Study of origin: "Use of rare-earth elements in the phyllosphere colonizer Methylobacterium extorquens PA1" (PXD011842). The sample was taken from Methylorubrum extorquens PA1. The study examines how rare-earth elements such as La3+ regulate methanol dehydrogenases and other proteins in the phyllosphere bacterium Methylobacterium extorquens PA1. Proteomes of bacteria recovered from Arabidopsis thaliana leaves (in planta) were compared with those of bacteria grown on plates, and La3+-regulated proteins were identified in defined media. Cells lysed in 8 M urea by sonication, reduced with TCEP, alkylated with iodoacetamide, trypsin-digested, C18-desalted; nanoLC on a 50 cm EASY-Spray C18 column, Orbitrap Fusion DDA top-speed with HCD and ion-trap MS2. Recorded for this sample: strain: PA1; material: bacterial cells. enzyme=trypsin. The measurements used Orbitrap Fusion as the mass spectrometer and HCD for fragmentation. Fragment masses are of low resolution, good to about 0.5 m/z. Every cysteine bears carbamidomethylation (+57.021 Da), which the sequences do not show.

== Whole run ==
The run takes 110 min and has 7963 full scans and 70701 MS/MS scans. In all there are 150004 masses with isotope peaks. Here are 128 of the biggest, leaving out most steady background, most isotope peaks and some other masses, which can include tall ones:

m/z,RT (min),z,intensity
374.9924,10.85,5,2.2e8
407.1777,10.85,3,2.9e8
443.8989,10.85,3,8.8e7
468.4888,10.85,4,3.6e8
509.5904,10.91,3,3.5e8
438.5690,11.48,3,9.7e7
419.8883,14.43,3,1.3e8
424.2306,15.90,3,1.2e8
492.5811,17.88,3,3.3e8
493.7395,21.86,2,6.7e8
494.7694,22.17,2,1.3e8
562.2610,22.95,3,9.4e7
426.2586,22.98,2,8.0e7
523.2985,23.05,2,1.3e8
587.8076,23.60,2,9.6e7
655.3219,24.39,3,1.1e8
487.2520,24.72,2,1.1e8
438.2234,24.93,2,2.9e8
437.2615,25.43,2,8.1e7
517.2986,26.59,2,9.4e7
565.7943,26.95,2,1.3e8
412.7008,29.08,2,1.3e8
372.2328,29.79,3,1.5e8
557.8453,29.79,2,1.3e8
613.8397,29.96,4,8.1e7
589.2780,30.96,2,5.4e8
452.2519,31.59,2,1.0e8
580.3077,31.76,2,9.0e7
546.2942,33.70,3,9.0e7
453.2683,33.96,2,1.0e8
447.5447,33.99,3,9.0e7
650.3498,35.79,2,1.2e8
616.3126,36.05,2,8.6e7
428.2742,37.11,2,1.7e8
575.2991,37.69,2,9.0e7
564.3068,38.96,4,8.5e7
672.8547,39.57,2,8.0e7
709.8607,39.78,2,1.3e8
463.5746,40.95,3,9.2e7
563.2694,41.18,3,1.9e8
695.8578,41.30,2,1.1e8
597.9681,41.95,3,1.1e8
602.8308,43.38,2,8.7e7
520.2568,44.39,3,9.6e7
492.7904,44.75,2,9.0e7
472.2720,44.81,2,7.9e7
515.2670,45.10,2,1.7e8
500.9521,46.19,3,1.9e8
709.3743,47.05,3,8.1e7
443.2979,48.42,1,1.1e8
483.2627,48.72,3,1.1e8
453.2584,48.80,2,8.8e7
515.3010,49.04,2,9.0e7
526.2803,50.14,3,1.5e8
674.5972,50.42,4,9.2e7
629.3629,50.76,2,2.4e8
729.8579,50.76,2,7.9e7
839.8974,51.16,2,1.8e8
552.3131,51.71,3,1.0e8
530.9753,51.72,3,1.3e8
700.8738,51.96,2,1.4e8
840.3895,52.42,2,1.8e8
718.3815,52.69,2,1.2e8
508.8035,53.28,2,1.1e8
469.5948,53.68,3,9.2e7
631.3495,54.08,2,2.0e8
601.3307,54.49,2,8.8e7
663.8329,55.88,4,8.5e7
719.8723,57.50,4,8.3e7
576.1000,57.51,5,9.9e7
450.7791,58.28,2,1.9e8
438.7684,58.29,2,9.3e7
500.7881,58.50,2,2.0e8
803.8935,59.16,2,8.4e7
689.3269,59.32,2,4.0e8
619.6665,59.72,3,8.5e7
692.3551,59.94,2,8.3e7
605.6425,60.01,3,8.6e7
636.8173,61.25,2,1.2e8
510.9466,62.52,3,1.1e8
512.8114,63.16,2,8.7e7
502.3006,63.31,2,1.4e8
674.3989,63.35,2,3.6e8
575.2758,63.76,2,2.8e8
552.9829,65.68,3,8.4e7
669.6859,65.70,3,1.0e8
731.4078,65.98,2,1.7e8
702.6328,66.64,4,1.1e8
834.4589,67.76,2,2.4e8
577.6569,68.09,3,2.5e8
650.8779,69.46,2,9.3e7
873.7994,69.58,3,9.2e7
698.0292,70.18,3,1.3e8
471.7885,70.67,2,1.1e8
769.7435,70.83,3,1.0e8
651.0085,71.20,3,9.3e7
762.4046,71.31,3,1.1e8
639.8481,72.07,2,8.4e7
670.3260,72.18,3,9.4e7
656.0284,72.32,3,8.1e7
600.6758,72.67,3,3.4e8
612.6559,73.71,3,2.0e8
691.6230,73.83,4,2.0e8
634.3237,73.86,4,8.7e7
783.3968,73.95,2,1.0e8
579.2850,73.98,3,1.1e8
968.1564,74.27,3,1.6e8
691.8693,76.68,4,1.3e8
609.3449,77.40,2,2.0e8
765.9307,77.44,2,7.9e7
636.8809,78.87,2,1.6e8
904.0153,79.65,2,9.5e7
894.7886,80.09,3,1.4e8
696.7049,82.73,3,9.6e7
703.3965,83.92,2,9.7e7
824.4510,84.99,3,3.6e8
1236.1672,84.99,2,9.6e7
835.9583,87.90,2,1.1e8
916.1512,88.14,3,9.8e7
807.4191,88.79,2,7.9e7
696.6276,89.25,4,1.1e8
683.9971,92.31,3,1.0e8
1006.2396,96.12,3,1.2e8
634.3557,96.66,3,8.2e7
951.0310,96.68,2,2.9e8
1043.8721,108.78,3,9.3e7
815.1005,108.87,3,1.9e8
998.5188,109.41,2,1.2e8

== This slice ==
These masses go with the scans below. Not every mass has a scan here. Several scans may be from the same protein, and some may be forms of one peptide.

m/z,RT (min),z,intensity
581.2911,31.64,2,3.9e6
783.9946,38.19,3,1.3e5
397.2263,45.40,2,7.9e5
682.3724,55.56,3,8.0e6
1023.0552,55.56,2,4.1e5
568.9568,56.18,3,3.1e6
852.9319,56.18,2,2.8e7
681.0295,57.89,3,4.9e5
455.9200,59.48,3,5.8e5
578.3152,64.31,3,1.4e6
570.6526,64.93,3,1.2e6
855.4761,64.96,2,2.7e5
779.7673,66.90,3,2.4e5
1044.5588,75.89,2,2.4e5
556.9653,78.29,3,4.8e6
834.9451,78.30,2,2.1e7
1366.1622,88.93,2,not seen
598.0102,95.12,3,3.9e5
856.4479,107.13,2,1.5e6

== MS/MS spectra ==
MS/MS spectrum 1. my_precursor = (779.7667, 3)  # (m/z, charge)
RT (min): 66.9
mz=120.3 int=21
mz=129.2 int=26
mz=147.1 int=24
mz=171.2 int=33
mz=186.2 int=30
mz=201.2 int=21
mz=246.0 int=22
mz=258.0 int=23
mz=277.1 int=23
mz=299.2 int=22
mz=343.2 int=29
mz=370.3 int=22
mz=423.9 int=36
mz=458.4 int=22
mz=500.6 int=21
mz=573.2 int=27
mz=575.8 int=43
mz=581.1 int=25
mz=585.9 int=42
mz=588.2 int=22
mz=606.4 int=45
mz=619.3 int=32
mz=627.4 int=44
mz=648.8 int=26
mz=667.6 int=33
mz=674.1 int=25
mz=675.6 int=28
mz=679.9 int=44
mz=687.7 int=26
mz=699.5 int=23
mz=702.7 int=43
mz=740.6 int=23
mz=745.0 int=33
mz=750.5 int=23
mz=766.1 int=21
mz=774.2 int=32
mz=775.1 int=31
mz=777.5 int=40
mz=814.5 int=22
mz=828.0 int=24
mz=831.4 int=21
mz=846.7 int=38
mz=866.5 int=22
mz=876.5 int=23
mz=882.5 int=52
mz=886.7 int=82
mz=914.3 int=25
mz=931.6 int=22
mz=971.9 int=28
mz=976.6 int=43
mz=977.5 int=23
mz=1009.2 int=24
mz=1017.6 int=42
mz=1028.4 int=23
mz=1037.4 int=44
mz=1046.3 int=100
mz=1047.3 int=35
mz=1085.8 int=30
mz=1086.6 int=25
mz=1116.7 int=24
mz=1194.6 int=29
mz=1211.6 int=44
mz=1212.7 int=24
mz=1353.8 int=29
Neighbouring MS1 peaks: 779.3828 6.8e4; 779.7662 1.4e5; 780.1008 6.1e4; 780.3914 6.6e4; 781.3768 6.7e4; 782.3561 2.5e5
Proposed peptide: LEEVRDALTGIGVHGLTVTEVK with an M+1 precursor
Confidence in the match: long shot, 25%
Source protein: Nitrogen regulatory protein P-II (glnK, A0A1S1P2Q9, Methylorubrum extorquens), if the peptide is right
Annotated peaks:
| m/z | ion |
|---|---|
| 1046.3 | b20++ |
| 1037.4 | b20-H2O++ |
| 846.7 | y8 |
| 423.9 | y8++ |
| 1353.8 | b13 |
| 129.2 | y1-H2O |
| 147.1 | y1 |
| 458.4 | y4-H2O |
| 831.4 | b16++ |

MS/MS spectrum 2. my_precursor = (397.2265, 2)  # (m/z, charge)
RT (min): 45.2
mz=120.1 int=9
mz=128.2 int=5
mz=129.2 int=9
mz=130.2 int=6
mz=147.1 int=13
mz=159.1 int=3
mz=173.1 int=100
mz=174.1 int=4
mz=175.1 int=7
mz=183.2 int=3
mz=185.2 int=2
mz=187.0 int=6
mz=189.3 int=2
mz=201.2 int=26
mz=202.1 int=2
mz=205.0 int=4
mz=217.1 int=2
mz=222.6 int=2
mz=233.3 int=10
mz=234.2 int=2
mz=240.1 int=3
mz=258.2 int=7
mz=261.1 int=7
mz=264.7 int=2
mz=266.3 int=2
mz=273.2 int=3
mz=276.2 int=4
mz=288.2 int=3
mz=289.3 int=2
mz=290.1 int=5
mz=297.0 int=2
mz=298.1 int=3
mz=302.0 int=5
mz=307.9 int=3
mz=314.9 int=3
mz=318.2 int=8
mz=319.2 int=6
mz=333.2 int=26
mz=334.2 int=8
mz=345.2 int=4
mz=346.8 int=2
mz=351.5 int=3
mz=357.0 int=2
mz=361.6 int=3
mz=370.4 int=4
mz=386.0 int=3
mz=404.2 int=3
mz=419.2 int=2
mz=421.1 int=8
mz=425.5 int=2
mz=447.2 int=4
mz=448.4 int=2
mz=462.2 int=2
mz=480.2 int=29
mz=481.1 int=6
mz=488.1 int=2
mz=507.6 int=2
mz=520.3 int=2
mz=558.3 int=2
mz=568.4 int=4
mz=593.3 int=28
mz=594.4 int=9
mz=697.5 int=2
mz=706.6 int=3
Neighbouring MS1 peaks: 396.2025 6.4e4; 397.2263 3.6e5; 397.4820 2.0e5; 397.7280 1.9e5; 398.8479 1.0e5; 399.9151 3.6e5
Proposed peptide: SLIDAFK
Confidence in the match: very likely, 90%
Source protein: DUF3829 domain-containing protein (BK022_13785, A0A1S1P8G7, Methylorubrum extorquens)
Annotated peaks:
| m/z | ion |
|---|---|
| 173.1 | a2 |
| 480.2 | y4 |
| 593.3 | y5 |
| 201.2 | b2 |
| 147.1 | y1 |
| 594.4 | y5 13C |
| 129.2 | y1-H2O |
| 120.1 | Imm-F |
| 481.1 | y4 13C |
| 276.2 | y2-H2O |
| 183.2 | b2-H2O |

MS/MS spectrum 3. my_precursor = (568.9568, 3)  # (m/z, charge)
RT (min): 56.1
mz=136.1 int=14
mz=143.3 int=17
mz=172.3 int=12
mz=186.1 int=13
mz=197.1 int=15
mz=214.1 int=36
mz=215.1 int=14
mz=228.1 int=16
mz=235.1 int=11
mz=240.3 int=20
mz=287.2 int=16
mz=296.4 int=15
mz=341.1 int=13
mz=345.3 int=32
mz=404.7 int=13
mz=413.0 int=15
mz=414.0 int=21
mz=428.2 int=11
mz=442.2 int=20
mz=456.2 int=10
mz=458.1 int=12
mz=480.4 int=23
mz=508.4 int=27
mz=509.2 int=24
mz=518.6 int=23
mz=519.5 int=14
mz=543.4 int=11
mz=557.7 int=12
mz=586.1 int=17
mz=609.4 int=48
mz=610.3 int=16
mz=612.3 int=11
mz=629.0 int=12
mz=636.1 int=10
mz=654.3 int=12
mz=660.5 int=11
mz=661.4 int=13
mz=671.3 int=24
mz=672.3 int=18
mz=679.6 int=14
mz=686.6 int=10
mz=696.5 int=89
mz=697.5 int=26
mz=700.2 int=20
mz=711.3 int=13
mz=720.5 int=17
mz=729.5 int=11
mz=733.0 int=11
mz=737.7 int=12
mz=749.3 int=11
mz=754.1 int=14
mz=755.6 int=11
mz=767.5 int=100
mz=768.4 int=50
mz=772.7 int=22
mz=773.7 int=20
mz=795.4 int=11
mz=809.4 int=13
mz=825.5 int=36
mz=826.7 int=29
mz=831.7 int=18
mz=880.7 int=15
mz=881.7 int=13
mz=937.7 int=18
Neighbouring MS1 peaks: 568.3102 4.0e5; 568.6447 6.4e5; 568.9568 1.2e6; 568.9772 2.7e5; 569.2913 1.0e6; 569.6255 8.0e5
Proposed peptide: VNVDENPGIASTYGIR
Confidence in the match: near certain, 99%
Source protein: Thioredoxin (trxA, A0A1S1P312, Methylorubrum extorquens)
Annotated peaks:
| m/z | ion |
|---|---|
| 767.5 | y7 |
| 696.5 | y6 |
| 609.4 | y5 |
| 214.1 | b2 |
| 825.5 | b8 |
| 345.3 | y3 |
| 508.4 | y4 |
| 697.5 | y6 13C |
| 671.3 | b6 |
| 610.3 | y5 13C |
| 880.7 | y8 |
| 197.1 | b2-NH3 |
| 136.1 | Imm-Y |
| 654.3 | b6-NH3 |

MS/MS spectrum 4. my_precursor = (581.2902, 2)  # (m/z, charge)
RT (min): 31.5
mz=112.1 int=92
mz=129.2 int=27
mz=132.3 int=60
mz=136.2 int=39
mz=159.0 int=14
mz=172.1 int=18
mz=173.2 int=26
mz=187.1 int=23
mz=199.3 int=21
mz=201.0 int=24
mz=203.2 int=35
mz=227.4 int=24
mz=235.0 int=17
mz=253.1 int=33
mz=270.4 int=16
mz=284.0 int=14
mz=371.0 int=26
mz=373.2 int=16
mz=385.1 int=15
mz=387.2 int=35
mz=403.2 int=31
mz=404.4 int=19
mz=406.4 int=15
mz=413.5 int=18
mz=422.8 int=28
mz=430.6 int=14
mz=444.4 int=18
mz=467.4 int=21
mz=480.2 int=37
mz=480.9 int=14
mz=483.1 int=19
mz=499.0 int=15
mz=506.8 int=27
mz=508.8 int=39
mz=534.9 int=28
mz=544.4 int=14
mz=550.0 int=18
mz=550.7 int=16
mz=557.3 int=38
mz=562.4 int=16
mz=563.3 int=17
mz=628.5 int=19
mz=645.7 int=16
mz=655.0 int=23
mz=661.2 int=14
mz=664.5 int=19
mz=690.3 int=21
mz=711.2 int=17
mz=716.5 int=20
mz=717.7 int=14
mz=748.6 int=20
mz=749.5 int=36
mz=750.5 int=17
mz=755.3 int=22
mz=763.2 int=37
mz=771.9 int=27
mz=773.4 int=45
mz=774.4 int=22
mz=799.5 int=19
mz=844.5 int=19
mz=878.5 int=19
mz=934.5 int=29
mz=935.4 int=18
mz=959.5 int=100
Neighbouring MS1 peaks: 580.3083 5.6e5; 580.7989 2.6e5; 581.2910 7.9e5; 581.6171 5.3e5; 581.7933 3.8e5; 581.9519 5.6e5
Proposed peptide: IRTGETDADAL
Confidence in the match: near certain, 99%
Source protein: Nitrogen regulatory protein P-II (glnK, A0A1S1P2Q9, Methylorubrum extorquens)
Annotated peaks:
| m/z | ion |
|---|---|
| 959.5 | b9 |
| 132.3 | y1 |
| 773.4 | b7 |
| 557.3 | b5 |
| 480.2 | b9++ |
| 203.2 | y2 |
| 387.2 | b7++ |
| 253.1 | b2-NH3 |
| 774.4 | b7 13C |
| 755.3 | b7-H2O |
| 844.5 | b8 |
| 270.4 | b2 |

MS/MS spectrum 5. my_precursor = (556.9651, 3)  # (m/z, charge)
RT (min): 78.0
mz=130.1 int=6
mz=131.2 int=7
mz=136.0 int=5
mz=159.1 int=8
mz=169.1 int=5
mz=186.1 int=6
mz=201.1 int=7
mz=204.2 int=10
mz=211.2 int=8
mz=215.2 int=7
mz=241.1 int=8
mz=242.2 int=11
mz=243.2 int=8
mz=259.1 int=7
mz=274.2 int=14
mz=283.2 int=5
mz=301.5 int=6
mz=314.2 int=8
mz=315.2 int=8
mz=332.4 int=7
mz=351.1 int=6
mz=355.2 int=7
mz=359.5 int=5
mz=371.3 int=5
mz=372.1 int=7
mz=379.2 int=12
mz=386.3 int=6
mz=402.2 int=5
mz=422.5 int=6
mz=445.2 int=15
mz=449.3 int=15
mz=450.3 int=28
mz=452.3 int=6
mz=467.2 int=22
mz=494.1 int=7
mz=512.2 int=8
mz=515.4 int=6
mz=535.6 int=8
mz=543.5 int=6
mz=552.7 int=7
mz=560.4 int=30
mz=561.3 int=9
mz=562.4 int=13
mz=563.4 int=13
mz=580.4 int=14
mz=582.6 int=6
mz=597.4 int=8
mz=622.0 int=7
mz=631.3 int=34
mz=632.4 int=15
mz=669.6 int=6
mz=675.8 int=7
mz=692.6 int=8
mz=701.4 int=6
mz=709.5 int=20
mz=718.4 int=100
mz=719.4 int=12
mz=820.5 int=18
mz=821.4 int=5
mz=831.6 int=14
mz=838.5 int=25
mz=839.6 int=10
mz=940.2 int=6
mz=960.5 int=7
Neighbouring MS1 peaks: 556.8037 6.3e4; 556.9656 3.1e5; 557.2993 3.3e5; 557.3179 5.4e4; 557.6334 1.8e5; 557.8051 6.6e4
Proposed peptide: QIGPALEEISADLQGK
Confidence in the match: near certain, 99%
Source protein: Thioredoxin (trxA, A0A1S1P312, Methylorubrum extorquens)
Annotated peaks:
| m/z | ion |
|---|---|
| 718.4 | y7 |
| 631.3 | y6 |
| 560.4 | y5 |
| 450.3 | b5-NH3 |
| 838.5 | b8 |
| 467.2 | b5 |
| 709.5 | b7 |
| 820.5 | b8-H2O |
| 445.2 | y4 |
| 632.4 | y6 13C |
| 449.3 | b5-H2O |
| 831.6 | y8 |
| 580.4 | b6 |
| 562.4 | b6-H2O |
| 379.2 | b4-NH3 |
| 719.4 | y7 13C |
| 242.2 | b2 |
| 839.6 | b8 13C |
| 204.2 | y2 |
| 561.3 | y5 13C |
| 315.2 | y3-NH3 |
| 314.2 | y3-H2O |
| 332.4 | y3 |
| 960.5 | y9 |
| 130.1 | y1-NH3 |
| 186.1 | y2-H2O |
| 701.4 | y7-NH3 |

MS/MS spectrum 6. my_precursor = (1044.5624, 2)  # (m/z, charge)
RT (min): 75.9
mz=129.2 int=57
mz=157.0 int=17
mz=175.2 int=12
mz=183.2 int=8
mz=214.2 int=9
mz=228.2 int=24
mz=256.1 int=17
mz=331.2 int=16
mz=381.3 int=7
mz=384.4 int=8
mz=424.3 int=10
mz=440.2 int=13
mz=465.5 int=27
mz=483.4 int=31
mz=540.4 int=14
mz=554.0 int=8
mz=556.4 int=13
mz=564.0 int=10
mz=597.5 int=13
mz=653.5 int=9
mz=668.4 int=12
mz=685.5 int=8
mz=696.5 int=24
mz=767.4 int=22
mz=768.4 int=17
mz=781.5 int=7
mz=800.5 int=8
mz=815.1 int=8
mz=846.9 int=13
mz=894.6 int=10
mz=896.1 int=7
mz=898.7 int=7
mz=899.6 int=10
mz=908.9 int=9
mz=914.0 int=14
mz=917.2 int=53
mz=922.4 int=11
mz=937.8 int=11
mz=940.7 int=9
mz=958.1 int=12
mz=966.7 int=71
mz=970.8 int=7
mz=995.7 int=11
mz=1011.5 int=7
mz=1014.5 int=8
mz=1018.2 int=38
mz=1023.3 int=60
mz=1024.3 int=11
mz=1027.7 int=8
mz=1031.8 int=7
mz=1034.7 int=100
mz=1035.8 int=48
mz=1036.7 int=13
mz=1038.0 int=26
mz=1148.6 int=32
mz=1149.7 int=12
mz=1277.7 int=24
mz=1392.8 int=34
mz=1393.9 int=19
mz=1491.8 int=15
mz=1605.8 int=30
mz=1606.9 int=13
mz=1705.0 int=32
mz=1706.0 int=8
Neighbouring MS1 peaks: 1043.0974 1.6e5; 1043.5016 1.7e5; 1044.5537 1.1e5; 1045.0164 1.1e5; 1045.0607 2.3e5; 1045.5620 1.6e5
Proposed peptide: [Carbamyl]-IVKVNVDENPGIASTYGIR
Confidence in the match: very likely, 85%
Source protein: Thioredoxin (trxA, A0A1S1P312, Methylorubrum extorquens)
Annotated peaks:
| m/z | ion |
|---|---|
| 1034.7 | y10 |
| 966.7 | y18++ |
| 129.2 | a1 |
| 917.2 | y17++ |
| 1392.8 | y13 |
| 1705.0 | y16 |
| 1148.6 | y11 |
| 483.4 | b4 |
| 1605.8 | y15 |
| 1277.7 | y12 |
| 696.5 | y6 or b6 |
| 228.2 | a2 |
| 767.4 | y7 |
| 1393.9 | y13 13C |
| 157.0 | b1 |
| 256.1 | b2 |
| 1491.8 | y14 |
| 1606.9 | y15 13C |
| 597.5 | b5 |
| 668.4 | a6 |
| 175.2 | y1 |
| 1149.7 | y11 13C |
| 940.7 | b8 |
| 384.4 | b3 |
| 1706.0 | y16 13C |

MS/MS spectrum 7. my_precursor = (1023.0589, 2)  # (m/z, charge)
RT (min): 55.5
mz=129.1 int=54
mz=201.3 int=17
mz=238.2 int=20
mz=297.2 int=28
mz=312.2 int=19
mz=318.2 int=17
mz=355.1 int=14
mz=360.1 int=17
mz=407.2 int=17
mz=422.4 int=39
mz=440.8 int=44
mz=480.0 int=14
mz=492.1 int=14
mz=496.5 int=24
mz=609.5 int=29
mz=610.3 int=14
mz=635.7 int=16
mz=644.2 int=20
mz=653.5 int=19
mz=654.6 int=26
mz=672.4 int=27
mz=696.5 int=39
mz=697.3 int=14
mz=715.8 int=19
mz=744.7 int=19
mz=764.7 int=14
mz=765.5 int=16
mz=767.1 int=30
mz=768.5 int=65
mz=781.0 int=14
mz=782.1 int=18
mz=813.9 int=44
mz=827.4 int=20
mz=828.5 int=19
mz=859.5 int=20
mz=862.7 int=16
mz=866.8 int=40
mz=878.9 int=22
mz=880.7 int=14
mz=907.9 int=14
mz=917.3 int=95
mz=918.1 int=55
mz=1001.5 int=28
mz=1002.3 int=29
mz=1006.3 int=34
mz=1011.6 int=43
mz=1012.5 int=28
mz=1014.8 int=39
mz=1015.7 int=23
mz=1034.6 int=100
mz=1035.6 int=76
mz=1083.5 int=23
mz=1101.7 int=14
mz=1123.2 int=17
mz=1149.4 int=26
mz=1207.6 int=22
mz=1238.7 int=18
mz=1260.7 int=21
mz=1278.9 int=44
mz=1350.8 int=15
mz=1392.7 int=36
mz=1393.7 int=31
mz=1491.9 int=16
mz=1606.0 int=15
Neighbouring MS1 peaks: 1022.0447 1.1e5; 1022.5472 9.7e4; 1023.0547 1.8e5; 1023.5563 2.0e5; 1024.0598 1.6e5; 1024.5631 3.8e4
Relative to scan 6, this peptide measures about 43.01 Da lighter. Recurring here: that scan's y10, y13, y14, y15 and y17++.
Proposed peptide: IVKVNVDENPGIASTYGIR
Confidence in the match: near certain, 99%
Source protein: Thioredoxin (trxA, A0A1S1P312, Methylorubrum extorquens)
Annotated peaks:
| m/z | ion |
|---|---|
| 1034.6 | y10 |
| 917.3 | y17++ |
| 1035.6 | y10 13C |
| 768.5 | b7 |
| 1278.9 | b12 |
| 1011.6 | b9 |
| 696.5 | y6 |
| 422.4 | b4-H2O |
| 1392.7 | y13 |
| 1393.7 | y13 13C |
| 609.5 | y5 |
| 1012.5 | b9 13C |
| 1260.7 | b12-H2O or y12-NH3 |
| 653.5 | b6 |
| 635.7 | b6-H2O |
| 1491.9 | y14 |
| 1606.0 | y15 |
| 880.7 | y8 or b8-NH3 |

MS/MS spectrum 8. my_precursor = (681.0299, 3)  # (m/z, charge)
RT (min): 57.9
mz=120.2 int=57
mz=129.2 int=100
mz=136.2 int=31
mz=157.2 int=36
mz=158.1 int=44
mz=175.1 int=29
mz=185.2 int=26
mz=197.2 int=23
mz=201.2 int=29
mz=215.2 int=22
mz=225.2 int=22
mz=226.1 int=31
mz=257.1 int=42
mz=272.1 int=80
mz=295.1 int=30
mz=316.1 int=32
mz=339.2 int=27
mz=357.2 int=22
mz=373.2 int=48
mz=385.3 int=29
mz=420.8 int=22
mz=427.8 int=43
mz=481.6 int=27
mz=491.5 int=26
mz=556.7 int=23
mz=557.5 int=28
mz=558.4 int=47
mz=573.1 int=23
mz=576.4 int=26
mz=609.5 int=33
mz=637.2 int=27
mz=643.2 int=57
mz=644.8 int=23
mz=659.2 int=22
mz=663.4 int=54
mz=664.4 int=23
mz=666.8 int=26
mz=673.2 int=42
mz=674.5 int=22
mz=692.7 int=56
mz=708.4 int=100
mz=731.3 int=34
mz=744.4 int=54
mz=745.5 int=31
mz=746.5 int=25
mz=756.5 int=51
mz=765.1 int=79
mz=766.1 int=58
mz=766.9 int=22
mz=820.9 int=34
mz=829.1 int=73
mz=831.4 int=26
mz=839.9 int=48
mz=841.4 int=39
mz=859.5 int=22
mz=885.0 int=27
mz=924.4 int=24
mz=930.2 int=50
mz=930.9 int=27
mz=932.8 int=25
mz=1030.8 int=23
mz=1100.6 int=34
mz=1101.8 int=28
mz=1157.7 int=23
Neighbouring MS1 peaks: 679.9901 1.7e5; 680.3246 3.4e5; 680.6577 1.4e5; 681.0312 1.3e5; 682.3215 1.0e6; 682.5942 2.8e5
Proposed peptide: RCAAAPSNGPAVAAAPPLPPR
Confidence in the match: long shot, 15%
Runners-up: TVQANGSVQLGALEDRGVAR (long shot, 5%)
The evidence is split between these peptides.
Source protein: Uncharacterized protein (BK022_19660, A0A1S1P114, Methylorubrum extorquens), if the peptide is right
Annotated peaks, assuming the first:
| m/z | ion |
|---|---|
| 708.4 | y15++ |
| 129.2 | a1 |
| 272.1 | y2 |
| 756.5 | y16++ |
| 157.2 | y1-H2O |
| 175.1 | y1 |
| 185.2 | y3++ |
| 674.5 | b15-H2O++ |

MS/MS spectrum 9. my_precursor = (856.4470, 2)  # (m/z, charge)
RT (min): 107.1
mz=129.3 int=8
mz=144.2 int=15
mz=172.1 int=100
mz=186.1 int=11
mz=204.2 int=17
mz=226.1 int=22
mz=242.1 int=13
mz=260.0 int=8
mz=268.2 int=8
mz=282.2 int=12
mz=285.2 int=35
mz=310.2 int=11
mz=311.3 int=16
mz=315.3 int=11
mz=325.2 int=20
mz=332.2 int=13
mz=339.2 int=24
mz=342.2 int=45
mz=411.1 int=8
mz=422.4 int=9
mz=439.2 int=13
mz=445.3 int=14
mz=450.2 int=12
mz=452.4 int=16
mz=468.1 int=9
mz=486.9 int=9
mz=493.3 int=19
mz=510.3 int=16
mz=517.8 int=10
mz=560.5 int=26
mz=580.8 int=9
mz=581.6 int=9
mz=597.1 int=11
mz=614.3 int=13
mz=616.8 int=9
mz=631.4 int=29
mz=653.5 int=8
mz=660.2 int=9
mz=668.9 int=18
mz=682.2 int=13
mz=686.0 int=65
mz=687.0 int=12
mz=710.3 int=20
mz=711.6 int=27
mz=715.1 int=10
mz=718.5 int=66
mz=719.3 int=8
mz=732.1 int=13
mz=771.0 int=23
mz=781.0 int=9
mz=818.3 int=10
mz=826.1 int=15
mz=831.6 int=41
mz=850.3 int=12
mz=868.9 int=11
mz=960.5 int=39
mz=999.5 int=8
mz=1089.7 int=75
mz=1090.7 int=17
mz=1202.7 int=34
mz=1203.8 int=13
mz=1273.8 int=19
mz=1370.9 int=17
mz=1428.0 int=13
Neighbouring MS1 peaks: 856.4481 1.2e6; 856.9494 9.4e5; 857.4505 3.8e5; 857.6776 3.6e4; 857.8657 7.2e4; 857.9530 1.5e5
Compared with scan 5, the neutral mass is about 43.01 Da heavier. Shared peaks include that scan's y2, y3, y4, y5, y6, y7, y8 and y9. Moved by the same mass: scan 5's b2 to 285.2, b5 to 510.3.
Proposed peptide: [Carbamyl]-QIGPALEEISADLQGK
Confidence in the match: very likely, 90%
Source protein: Thioredoxin (trxA, A0A1S1P312, Methylorubrum extorquens)
Annotated peaks:
| m/z | ion |
|---|---|
| 172.1 | b1 |
| 1089.7 | y10 |
| 718.5 | y7 |
| 686.0 | y13++ |
| 342.2 | b3 |
| 831.6 | y8 |
| 960.5 | y9 |
| 285.2 | b2 |
| 1202.7 | y11 |
| 631.4 | y6 |
| 560.5 | y5 |
| 771.0 | y15++ |
| 325.2 | b3-NH3 |
| 493.3 | b5-NH3 |
| 1273.8 | y12 |
| 1370.9 | y13 |
| 1090.7 | y10 13C |
| 204.2 | y2 |
| 510.3 | b5 |
| 144.2 | a1 |
| 445.3 | y4 |
| 332.2 | y3 |
| 614.3 | y6-NH3 |
| 1203.8 | y11 13C |
| 439.2 | b4 |
| 186.1 | y2-H2O |
| 315.3 | y3-NH3 |
| 422.4 | b4-NH3 |
| 268.2 | b2-NH3 |
| 129.3 | y1-H2O |
| 411.1 | a4 |
| 719.3 | y7 13C |

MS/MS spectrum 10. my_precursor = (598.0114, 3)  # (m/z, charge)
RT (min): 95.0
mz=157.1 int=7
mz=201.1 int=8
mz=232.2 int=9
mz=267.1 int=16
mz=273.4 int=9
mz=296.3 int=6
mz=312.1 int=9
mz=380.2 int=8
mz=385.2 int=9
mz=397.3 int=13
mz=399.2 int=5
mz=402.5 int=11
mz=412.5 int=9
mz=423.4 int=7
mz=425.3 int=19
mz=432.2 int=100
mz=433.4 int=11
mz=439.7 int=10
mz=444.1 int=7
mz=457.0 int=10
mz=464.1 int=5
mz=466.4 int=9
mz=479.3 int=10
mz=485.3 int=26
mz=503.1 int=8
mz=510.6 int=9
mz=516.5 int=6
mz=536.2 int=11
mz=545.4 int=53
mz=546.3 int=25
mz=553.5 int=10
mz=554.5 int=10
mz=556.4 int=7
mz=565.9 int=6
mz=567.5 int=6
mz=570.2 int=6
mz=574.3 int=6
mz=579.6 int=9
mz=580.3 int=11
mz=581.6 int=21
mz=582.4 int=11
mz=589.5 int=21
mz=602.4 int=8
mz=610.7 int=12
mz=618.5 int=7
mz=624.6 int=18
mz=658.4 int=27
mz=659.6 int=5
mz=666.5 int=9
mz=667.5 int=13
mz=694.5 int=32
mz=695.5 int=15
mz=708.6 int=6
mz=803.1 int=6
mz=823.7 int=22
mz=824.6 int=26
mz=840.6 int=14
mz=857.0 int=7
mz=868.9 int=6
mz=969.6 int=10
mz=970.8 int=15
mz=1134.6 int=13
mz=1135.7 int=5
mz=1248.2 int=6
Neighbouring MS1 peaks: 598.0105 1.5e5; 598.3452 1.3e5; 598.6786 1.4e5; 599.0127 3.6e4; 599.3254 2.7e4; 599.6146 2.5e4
Proposed peptide: RIEPGGNVPTLGGKGLAR
Confidence in the match: long shot, 25%
Source protein: Uncharacterized protein (BK022_19750, A0A1S1P2K3, Methylorubrum extorquens), if the peptide is right
Annotated peaks:
| m/z | ion |
|---|---|
| 658.4 | y7 |
| 485.3 | y10++ |
| 823.7 | b8 |
| 1134.6 | b11 |
| 553.5 | b5 |
| 479.3 | b4-NH3 |
| 969.6 | y10 |
| 412.5 | b8++ |
| 157.1 | y1-H2O |
| 708.6 | b15-H2O++ |
| 659.6 | y7 13C |
| 1135.7 | b11 13C |

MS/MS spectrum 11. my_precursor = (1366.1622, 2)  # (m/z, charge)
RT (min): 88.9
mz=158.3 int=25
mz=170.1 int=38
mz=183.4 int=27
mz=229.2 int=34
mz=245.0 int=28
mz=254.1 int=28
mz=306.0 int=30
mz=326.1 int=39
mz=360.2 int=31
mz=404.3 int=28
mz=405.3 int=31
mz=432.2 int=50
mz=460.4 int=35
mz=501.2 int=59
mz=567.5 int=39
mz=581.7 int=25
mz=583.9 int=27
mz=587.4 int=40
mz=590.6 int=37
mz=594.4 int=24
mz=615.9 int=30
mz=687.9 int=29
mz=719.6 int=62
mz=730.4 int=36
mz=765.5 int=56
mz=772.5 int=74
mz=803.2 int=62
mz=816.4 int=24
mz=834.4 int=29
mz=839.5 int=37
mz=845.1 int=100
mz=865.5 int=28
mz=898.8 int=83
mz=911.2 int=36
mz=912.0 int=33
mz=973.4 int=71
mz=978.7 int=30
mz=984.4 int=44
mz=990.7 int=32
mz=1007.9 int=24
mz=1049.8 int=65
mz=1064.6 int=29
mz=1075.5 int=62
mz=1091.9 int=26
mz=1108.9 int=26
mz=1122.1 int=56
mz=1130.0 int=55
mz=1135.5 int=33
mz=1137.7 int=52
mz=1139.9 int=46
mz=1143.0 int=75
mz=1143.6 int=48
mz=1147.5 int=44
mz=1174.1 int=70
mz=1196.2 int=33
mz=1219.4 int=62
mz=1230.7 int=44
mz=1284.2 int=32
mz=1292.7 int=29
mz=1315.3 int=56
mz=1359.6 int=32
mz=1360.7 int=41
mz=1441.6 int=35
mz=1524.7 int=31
Proposed peptide: no reliable match

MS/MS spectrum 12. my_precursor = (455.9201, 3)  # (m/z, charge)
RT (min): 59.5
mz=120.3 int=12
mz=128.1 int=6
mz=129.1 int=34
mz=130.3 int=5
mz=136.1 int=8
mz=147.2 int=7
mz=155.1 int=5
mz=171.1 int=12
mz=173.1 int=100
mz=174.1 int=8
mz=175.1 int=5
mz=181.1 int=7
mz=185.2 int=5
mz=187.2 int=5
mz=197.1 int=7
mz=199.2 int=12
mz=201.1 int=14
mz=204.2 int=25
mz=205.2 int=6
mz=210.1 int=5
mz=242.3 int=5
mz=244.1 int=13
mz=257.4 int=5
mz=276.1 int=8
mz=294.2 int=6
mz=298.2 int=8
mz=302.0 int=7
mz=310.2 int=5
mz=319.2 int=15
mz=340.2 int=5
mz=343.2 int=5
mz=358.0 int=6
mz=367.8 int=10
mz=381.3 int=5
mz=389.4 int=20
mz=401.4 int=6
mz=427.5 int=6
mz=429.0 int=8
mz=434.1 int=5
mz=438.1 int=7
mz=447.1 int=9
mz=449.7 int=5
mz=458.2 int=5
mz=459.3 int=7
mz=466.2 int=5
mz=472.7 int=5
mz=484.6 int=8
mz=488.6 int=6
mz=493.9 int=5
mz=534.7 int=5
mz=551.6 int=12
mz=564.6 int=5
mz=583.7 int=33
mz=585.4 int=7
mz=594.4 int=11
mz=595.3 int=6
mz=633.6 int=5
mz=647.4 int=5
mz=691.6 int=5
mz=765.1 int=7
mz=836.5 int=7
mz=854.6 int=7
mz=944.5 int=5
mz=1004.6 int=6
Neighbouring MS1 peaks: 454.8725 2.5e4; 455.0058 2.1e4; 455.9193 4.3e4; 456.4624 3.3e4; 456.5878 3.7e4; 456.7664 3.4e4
Proposed peptide: SIPTLM[Oxidation]IFKDGK
Confidence in the match: near certain, 99%
Source protein: Thioredoxin (trxA, A0A1S1P312, Methylorubrum extorquens)
Annotated peaks:
| m/z | ion |
|---|---|
| 173.1 | a2 |
| 129.1 | y1-H2O |
| 583.7 | y10++ |
| 204.2 | y2 |
| 389.4 | y10+++ |
| 319.2 | y3 |
| 201.1 | b2 |
| 120.3 | Imm-F |
| 594.4 | y5 |
| 447.1 | y4 |
| 298.2 | b3 |
| 484.6 | y8++ |
| 147.2 | y1 |
| 854.6 | y7 |
| 595.3 | y5 13C |
| 381.3 | b4-H2O |

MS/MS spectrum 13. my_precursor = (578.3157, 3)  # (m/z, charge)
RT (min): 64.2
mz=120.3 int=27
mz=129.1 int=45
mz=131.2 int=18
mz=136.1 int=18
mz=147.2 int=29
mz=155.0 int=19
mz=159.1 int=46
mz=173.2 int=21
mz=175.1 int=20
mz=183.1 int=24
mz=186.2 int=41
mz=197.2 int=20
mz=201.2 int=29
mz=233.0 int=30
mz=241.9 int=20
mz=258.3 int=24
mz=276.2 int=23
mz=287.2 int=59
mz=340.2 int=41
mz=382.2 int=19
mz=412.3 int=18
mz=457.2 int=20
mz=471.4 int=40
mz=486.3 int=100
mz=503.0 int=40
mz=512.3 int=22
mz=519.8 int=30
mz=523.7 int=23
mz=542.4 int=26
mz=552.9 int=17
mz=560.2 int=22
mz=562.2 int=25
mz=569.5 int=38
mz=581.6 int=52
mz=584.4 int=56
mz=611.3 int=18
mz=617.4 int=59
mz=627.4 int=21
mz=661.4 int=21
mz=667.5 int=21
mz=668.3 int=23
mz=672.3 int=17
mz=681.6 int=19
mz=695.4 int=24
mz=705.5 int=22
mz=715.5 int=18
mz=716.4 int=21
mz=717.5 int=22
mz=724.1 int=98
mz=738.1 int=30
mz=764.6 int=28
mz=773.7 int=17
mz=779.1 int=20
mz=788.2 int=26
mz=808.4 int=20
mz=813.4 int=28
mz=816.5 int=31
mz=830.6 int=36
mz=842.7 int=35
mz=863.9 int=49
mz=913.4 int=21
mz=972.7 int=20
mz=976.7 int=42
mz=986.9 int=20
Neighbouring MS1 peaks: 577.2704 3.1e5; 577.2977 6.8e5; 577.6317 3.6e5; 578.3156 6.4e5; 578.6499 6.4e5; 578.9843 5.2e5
Proposed peptide: TGQIGDGKIFVMPLEK
Confidence in the match: near certain, 99%
Source protein: Nitrogen regulatory protein P-II (glnK, A0A1S1P2Q9, Methylorubrum extorquens)
Annotated peaks:
| m/z | ion |
|---|---|
| 486.3 | y4 |
| 724.1 | y13++ |
| 287.2 | b3 |
| 617.4 | y5 |
| 581.6 | y10++ |
| 159.1 | b2 |
| 129.1 | y1-H2O |
| 976.7 | y8 |
| 816.5 | y15++ |
| 147.2 | y1 |
| 120.3 | Imm-F |
| 788.2 | y14++ |
| 276.2 | y2 |
| 667.5 | y12++ |
| 716.4 | y6 |
| 779.1 | y14-H2O++ |
| 457.2 | b5 |
| 382.2 | b4-H2O |
| 611.3 | b7-H2O |
| 552.9 | y9++ |

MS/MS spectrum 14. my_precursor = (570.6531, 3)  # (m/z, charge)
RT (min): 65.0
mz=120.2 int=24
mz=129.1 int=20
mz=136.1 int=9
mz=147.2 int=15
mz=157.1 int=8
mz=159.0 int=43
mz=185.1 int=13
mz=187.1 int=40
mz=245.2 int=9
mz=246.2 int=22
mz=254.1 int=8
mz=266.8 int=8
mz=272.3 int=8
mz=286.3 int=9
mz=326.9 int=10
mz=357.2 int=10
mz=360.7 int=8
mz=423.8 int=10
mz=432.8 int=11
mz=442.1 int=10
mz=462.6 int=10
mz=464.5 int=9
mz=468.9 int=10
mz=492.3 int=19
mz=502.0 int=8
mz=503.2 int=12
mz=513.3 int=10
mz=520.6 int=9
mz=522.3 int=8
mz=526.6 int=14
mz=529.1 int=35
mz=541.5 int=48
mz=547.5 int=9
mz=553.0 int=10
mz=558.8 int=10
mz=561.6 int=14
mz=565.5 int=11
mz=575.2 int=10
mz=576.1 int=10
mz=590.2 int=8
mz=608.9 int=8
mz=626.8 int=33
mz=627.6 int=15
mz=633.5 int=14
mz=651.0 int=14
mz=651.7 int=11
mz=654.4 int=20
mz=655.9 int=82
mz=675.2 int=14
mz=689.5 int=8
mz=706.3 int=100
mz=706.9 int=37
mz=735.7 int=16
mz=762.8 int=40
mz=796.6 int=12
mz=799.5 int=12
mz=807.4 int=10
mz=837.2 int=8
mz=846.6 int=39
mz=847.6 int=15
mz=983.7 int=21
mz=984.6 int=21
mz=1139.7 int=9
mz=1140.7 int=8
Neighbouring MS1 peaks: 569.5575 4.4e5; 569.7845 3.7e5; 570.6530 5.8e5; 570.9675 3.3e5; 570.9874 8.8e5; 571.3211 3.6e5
Proposed peptide: DALTGIGVHGLTVTEVK
Confidence in the match: near certain, 99%
Source protein: Nitrogen regulatory protein P-II (glnK, A0A1S1P2Q9, Methylorubrum extorquens)
Annotated peaks:
| m/z | ion |
|---|---|
| 706.3 | y14++ |
| 655.9 | y13++ |
| 159.0 | a2 |
| 187.1 | b2 |
| 762.8 | y15++ |
| 846.6 | y8 |
| 626.8 | y12++ |
| 246.2 | y2 |
| 983.7 | y9 |
| 492.3 | y9++ |
| 847.6 | y8 13C |
| 147.2 | y1 |
| 561.6 | y11-H2O++ |
| 432.8 | b9++ |
| 423.8 | y8++ or b9-H2O++ |
| 1139.7 | y11 |
| 608.9 | b13-H2O++ |
| 1140.7 | y11 13C |
| 272.3 | a3 |

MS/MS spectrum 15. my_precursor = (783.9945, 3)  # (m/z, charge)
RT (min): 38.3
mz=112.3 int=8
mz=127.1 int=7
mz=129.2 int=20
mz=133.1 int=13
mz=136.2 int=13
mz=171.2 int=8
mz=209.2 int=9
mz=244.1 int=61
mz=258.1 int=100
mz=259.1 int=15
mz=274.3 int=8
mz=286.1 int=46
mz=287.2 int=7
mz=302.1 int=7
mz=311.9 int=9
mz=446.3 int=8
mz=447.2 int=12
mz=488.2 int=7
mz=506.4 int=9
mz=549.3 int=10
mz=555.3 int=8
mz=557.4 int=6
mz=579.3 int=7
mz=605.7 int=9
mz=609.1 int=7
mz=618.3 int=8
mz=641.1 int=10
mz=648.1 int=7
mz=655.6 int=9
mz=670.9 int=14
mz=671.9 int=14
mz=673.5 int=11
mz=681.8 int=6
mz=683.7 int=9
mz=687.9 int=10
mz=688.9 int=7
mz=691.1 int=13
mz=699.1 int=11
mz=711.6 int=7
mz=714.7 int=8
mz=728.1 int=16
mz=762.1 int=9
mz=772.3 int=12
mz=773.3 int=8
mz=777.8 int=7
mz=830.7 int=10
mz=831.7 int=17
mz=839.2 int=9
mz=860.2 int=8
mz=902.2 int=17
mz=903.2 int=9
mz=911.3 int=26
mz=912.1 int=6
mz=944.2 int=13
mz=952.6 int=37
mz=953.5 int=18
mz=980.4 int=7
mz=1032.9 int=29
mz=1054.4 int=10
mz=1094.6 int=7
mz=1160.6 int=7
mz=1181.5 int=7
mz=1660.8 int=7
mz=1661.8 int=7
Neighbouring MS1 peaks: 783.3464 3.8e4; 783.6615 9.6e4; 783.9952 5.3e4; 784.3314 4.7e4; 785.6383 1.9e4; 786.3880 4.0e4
Proposed peptide: unassigned

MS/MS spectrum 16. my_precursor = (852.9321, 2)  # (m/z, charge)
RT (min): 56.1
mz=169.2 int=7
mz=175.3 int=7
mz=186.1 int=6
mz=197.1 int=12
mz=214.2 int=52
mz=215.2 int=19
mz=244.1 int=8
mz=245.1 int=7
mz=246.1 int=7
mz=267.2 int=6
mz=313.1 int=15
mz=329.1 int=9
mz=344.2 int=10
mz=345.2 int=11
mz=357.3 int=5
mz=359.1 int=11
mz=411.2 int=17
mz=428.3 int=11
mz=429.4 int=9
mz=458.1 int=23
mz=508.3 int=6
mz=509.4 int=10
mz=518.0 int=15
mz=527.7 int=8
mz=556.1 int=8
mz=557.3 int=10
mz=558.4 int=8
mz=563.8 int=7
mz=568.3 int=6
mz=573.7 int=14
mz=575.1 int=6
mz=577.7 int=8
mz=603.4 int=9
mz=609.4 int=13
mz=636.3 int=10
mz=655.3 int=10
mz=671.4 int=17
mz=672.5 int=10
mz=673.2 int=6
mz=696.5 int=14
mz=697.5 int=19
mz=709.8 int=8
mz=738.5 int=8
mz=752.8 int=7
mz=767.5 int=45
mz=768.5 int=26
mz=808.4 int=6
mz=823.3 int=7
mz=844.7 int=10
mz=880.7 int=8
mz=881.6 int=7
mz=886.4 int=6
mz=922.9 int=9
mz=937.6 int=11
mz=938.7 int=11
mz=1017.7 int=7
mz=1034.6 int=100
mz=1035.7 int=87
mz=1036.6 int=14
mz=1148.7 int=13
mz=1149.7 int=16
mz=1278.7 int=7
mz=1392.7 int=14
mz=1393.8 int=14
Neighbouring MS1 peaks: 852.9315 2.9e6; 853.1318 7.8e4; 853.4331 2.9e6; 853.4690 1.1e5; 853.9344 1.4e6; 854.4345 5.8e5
Same neutral mass as scan 3, in a different charge state and at about the same time. Recurring here: that scan's b2, b6, y3, y4, y5, y6, y7 and y8.
Proposed peptide: VNVDENPGIASTYGIR
Confidence in the match: near certain, 99%
Source protein: Thioredoxin (trxA, A0A1S1P312, Methylorubrum extorquens)
Annotated peaks:
| m/z | ion |
|---|---|
| 1034.6 | y10 |
| 214.2 | b2 |
| 767.5 | y7 |
| 768.5 | b7 |
| 411.2 | b4-NH3 |
| 671.4 | b6 |
| 518.0 | y10++ |
| 1393.8 | y13 13C |
| 1392.7 | y13 |
| 696.5 | y6 |
| 609.4 | y5 |
| 1148.7 | y11 |
| 197.1 | b2-NH3 |
| 428.3 | b4 |
| 345.2 | y3 |
| 937.6 | y9 |
| 557.3 | b5 |
| 880.7 | y8 |
| 1017.7 | y10-NH3 |
| 175.3 | y1 |
| 186.1 | a2 |
| 508.3 | y4 |
| 808.4 | b8-NH3 |
| 575.1 | y11++ |

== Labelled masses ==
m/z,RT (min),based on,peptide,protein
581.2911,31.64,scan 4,IRTGETDADAL,glnK
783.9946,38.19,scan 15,unassigned,-
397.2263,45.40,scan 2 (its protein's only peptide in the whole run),SLIDAFK,DUF3829 domain-containing protein (A0A1S1P8G7) (rests on one peptide)
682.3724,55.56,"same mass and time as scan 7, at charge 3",IVKVNVDENPGIASTYGIR,trxA
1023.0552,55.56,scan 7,IVKVNVDENPGIASTYGIR,trxA
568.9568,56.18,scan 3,VNVDENPGIASTYGIR,trxA
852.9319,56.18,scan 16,VNVDENPGIASTYGIR,trxA
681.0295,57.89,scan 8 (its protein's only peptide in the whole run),RCAAAPSNGPAVAAAPPLPPR (only a guess),"Uncharacterized protein (A0A1S1P114), if the peptide is right (rests on one peptide)"
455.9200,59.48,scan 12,SIPTLM[Oxidation]IFKDGK,trxA
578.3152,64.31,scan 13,TGQIGDGKIFVMPLEK,glnK
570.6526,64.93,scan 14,DALTGIGVHGLTVTEVK,glnK
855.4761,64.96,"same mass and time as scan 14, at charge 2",DALTGIGVHGLTVTEVK,glnK
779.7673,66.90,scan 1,LEEVRDALTGIGVHGLTVTEVK with an M+1 precursor (only a guess),"glnK, if the peptide is right"
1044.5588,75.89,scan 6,[Carbamyl]-IVKVNVDENPGIASTYGIR,trxA
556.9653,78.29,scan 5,QIGPALEEISADLQGK,trxA
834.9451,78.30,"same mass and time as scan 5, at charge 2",QIGPALEEISADLQGK,trxA
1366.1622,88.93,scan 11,unassigned,-
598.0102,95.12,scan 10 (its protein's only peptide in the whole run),RIEPGGNVPTLGGKGLAR (only a guess),"Uncharacterized protein (A0A1S1P2K3), if the peptide is right (rests on one peptide)"
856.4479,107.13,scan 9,[Carbamyl]-QIGPALEEISADLQGK,trxA

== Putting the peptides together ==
- Scans 3, 5, 6, 7, 9, 12 and 16: 4 peptides of Thioredoxin (trxA, A0A1S1P312, Methylorubrum extorquens). These scans cover residues 36-51 and 54-84 of its 106 residues.
- Scans 4, 13 and 14: 3 peptides of Nitrogen regulatory protein P-II (glnK, A0A1S1P2Q9, Methylorubrum extorquens). These scans cover residues 18-34, 83-98 and 102-112 of its 112 residues. Scan 1 may belong here too.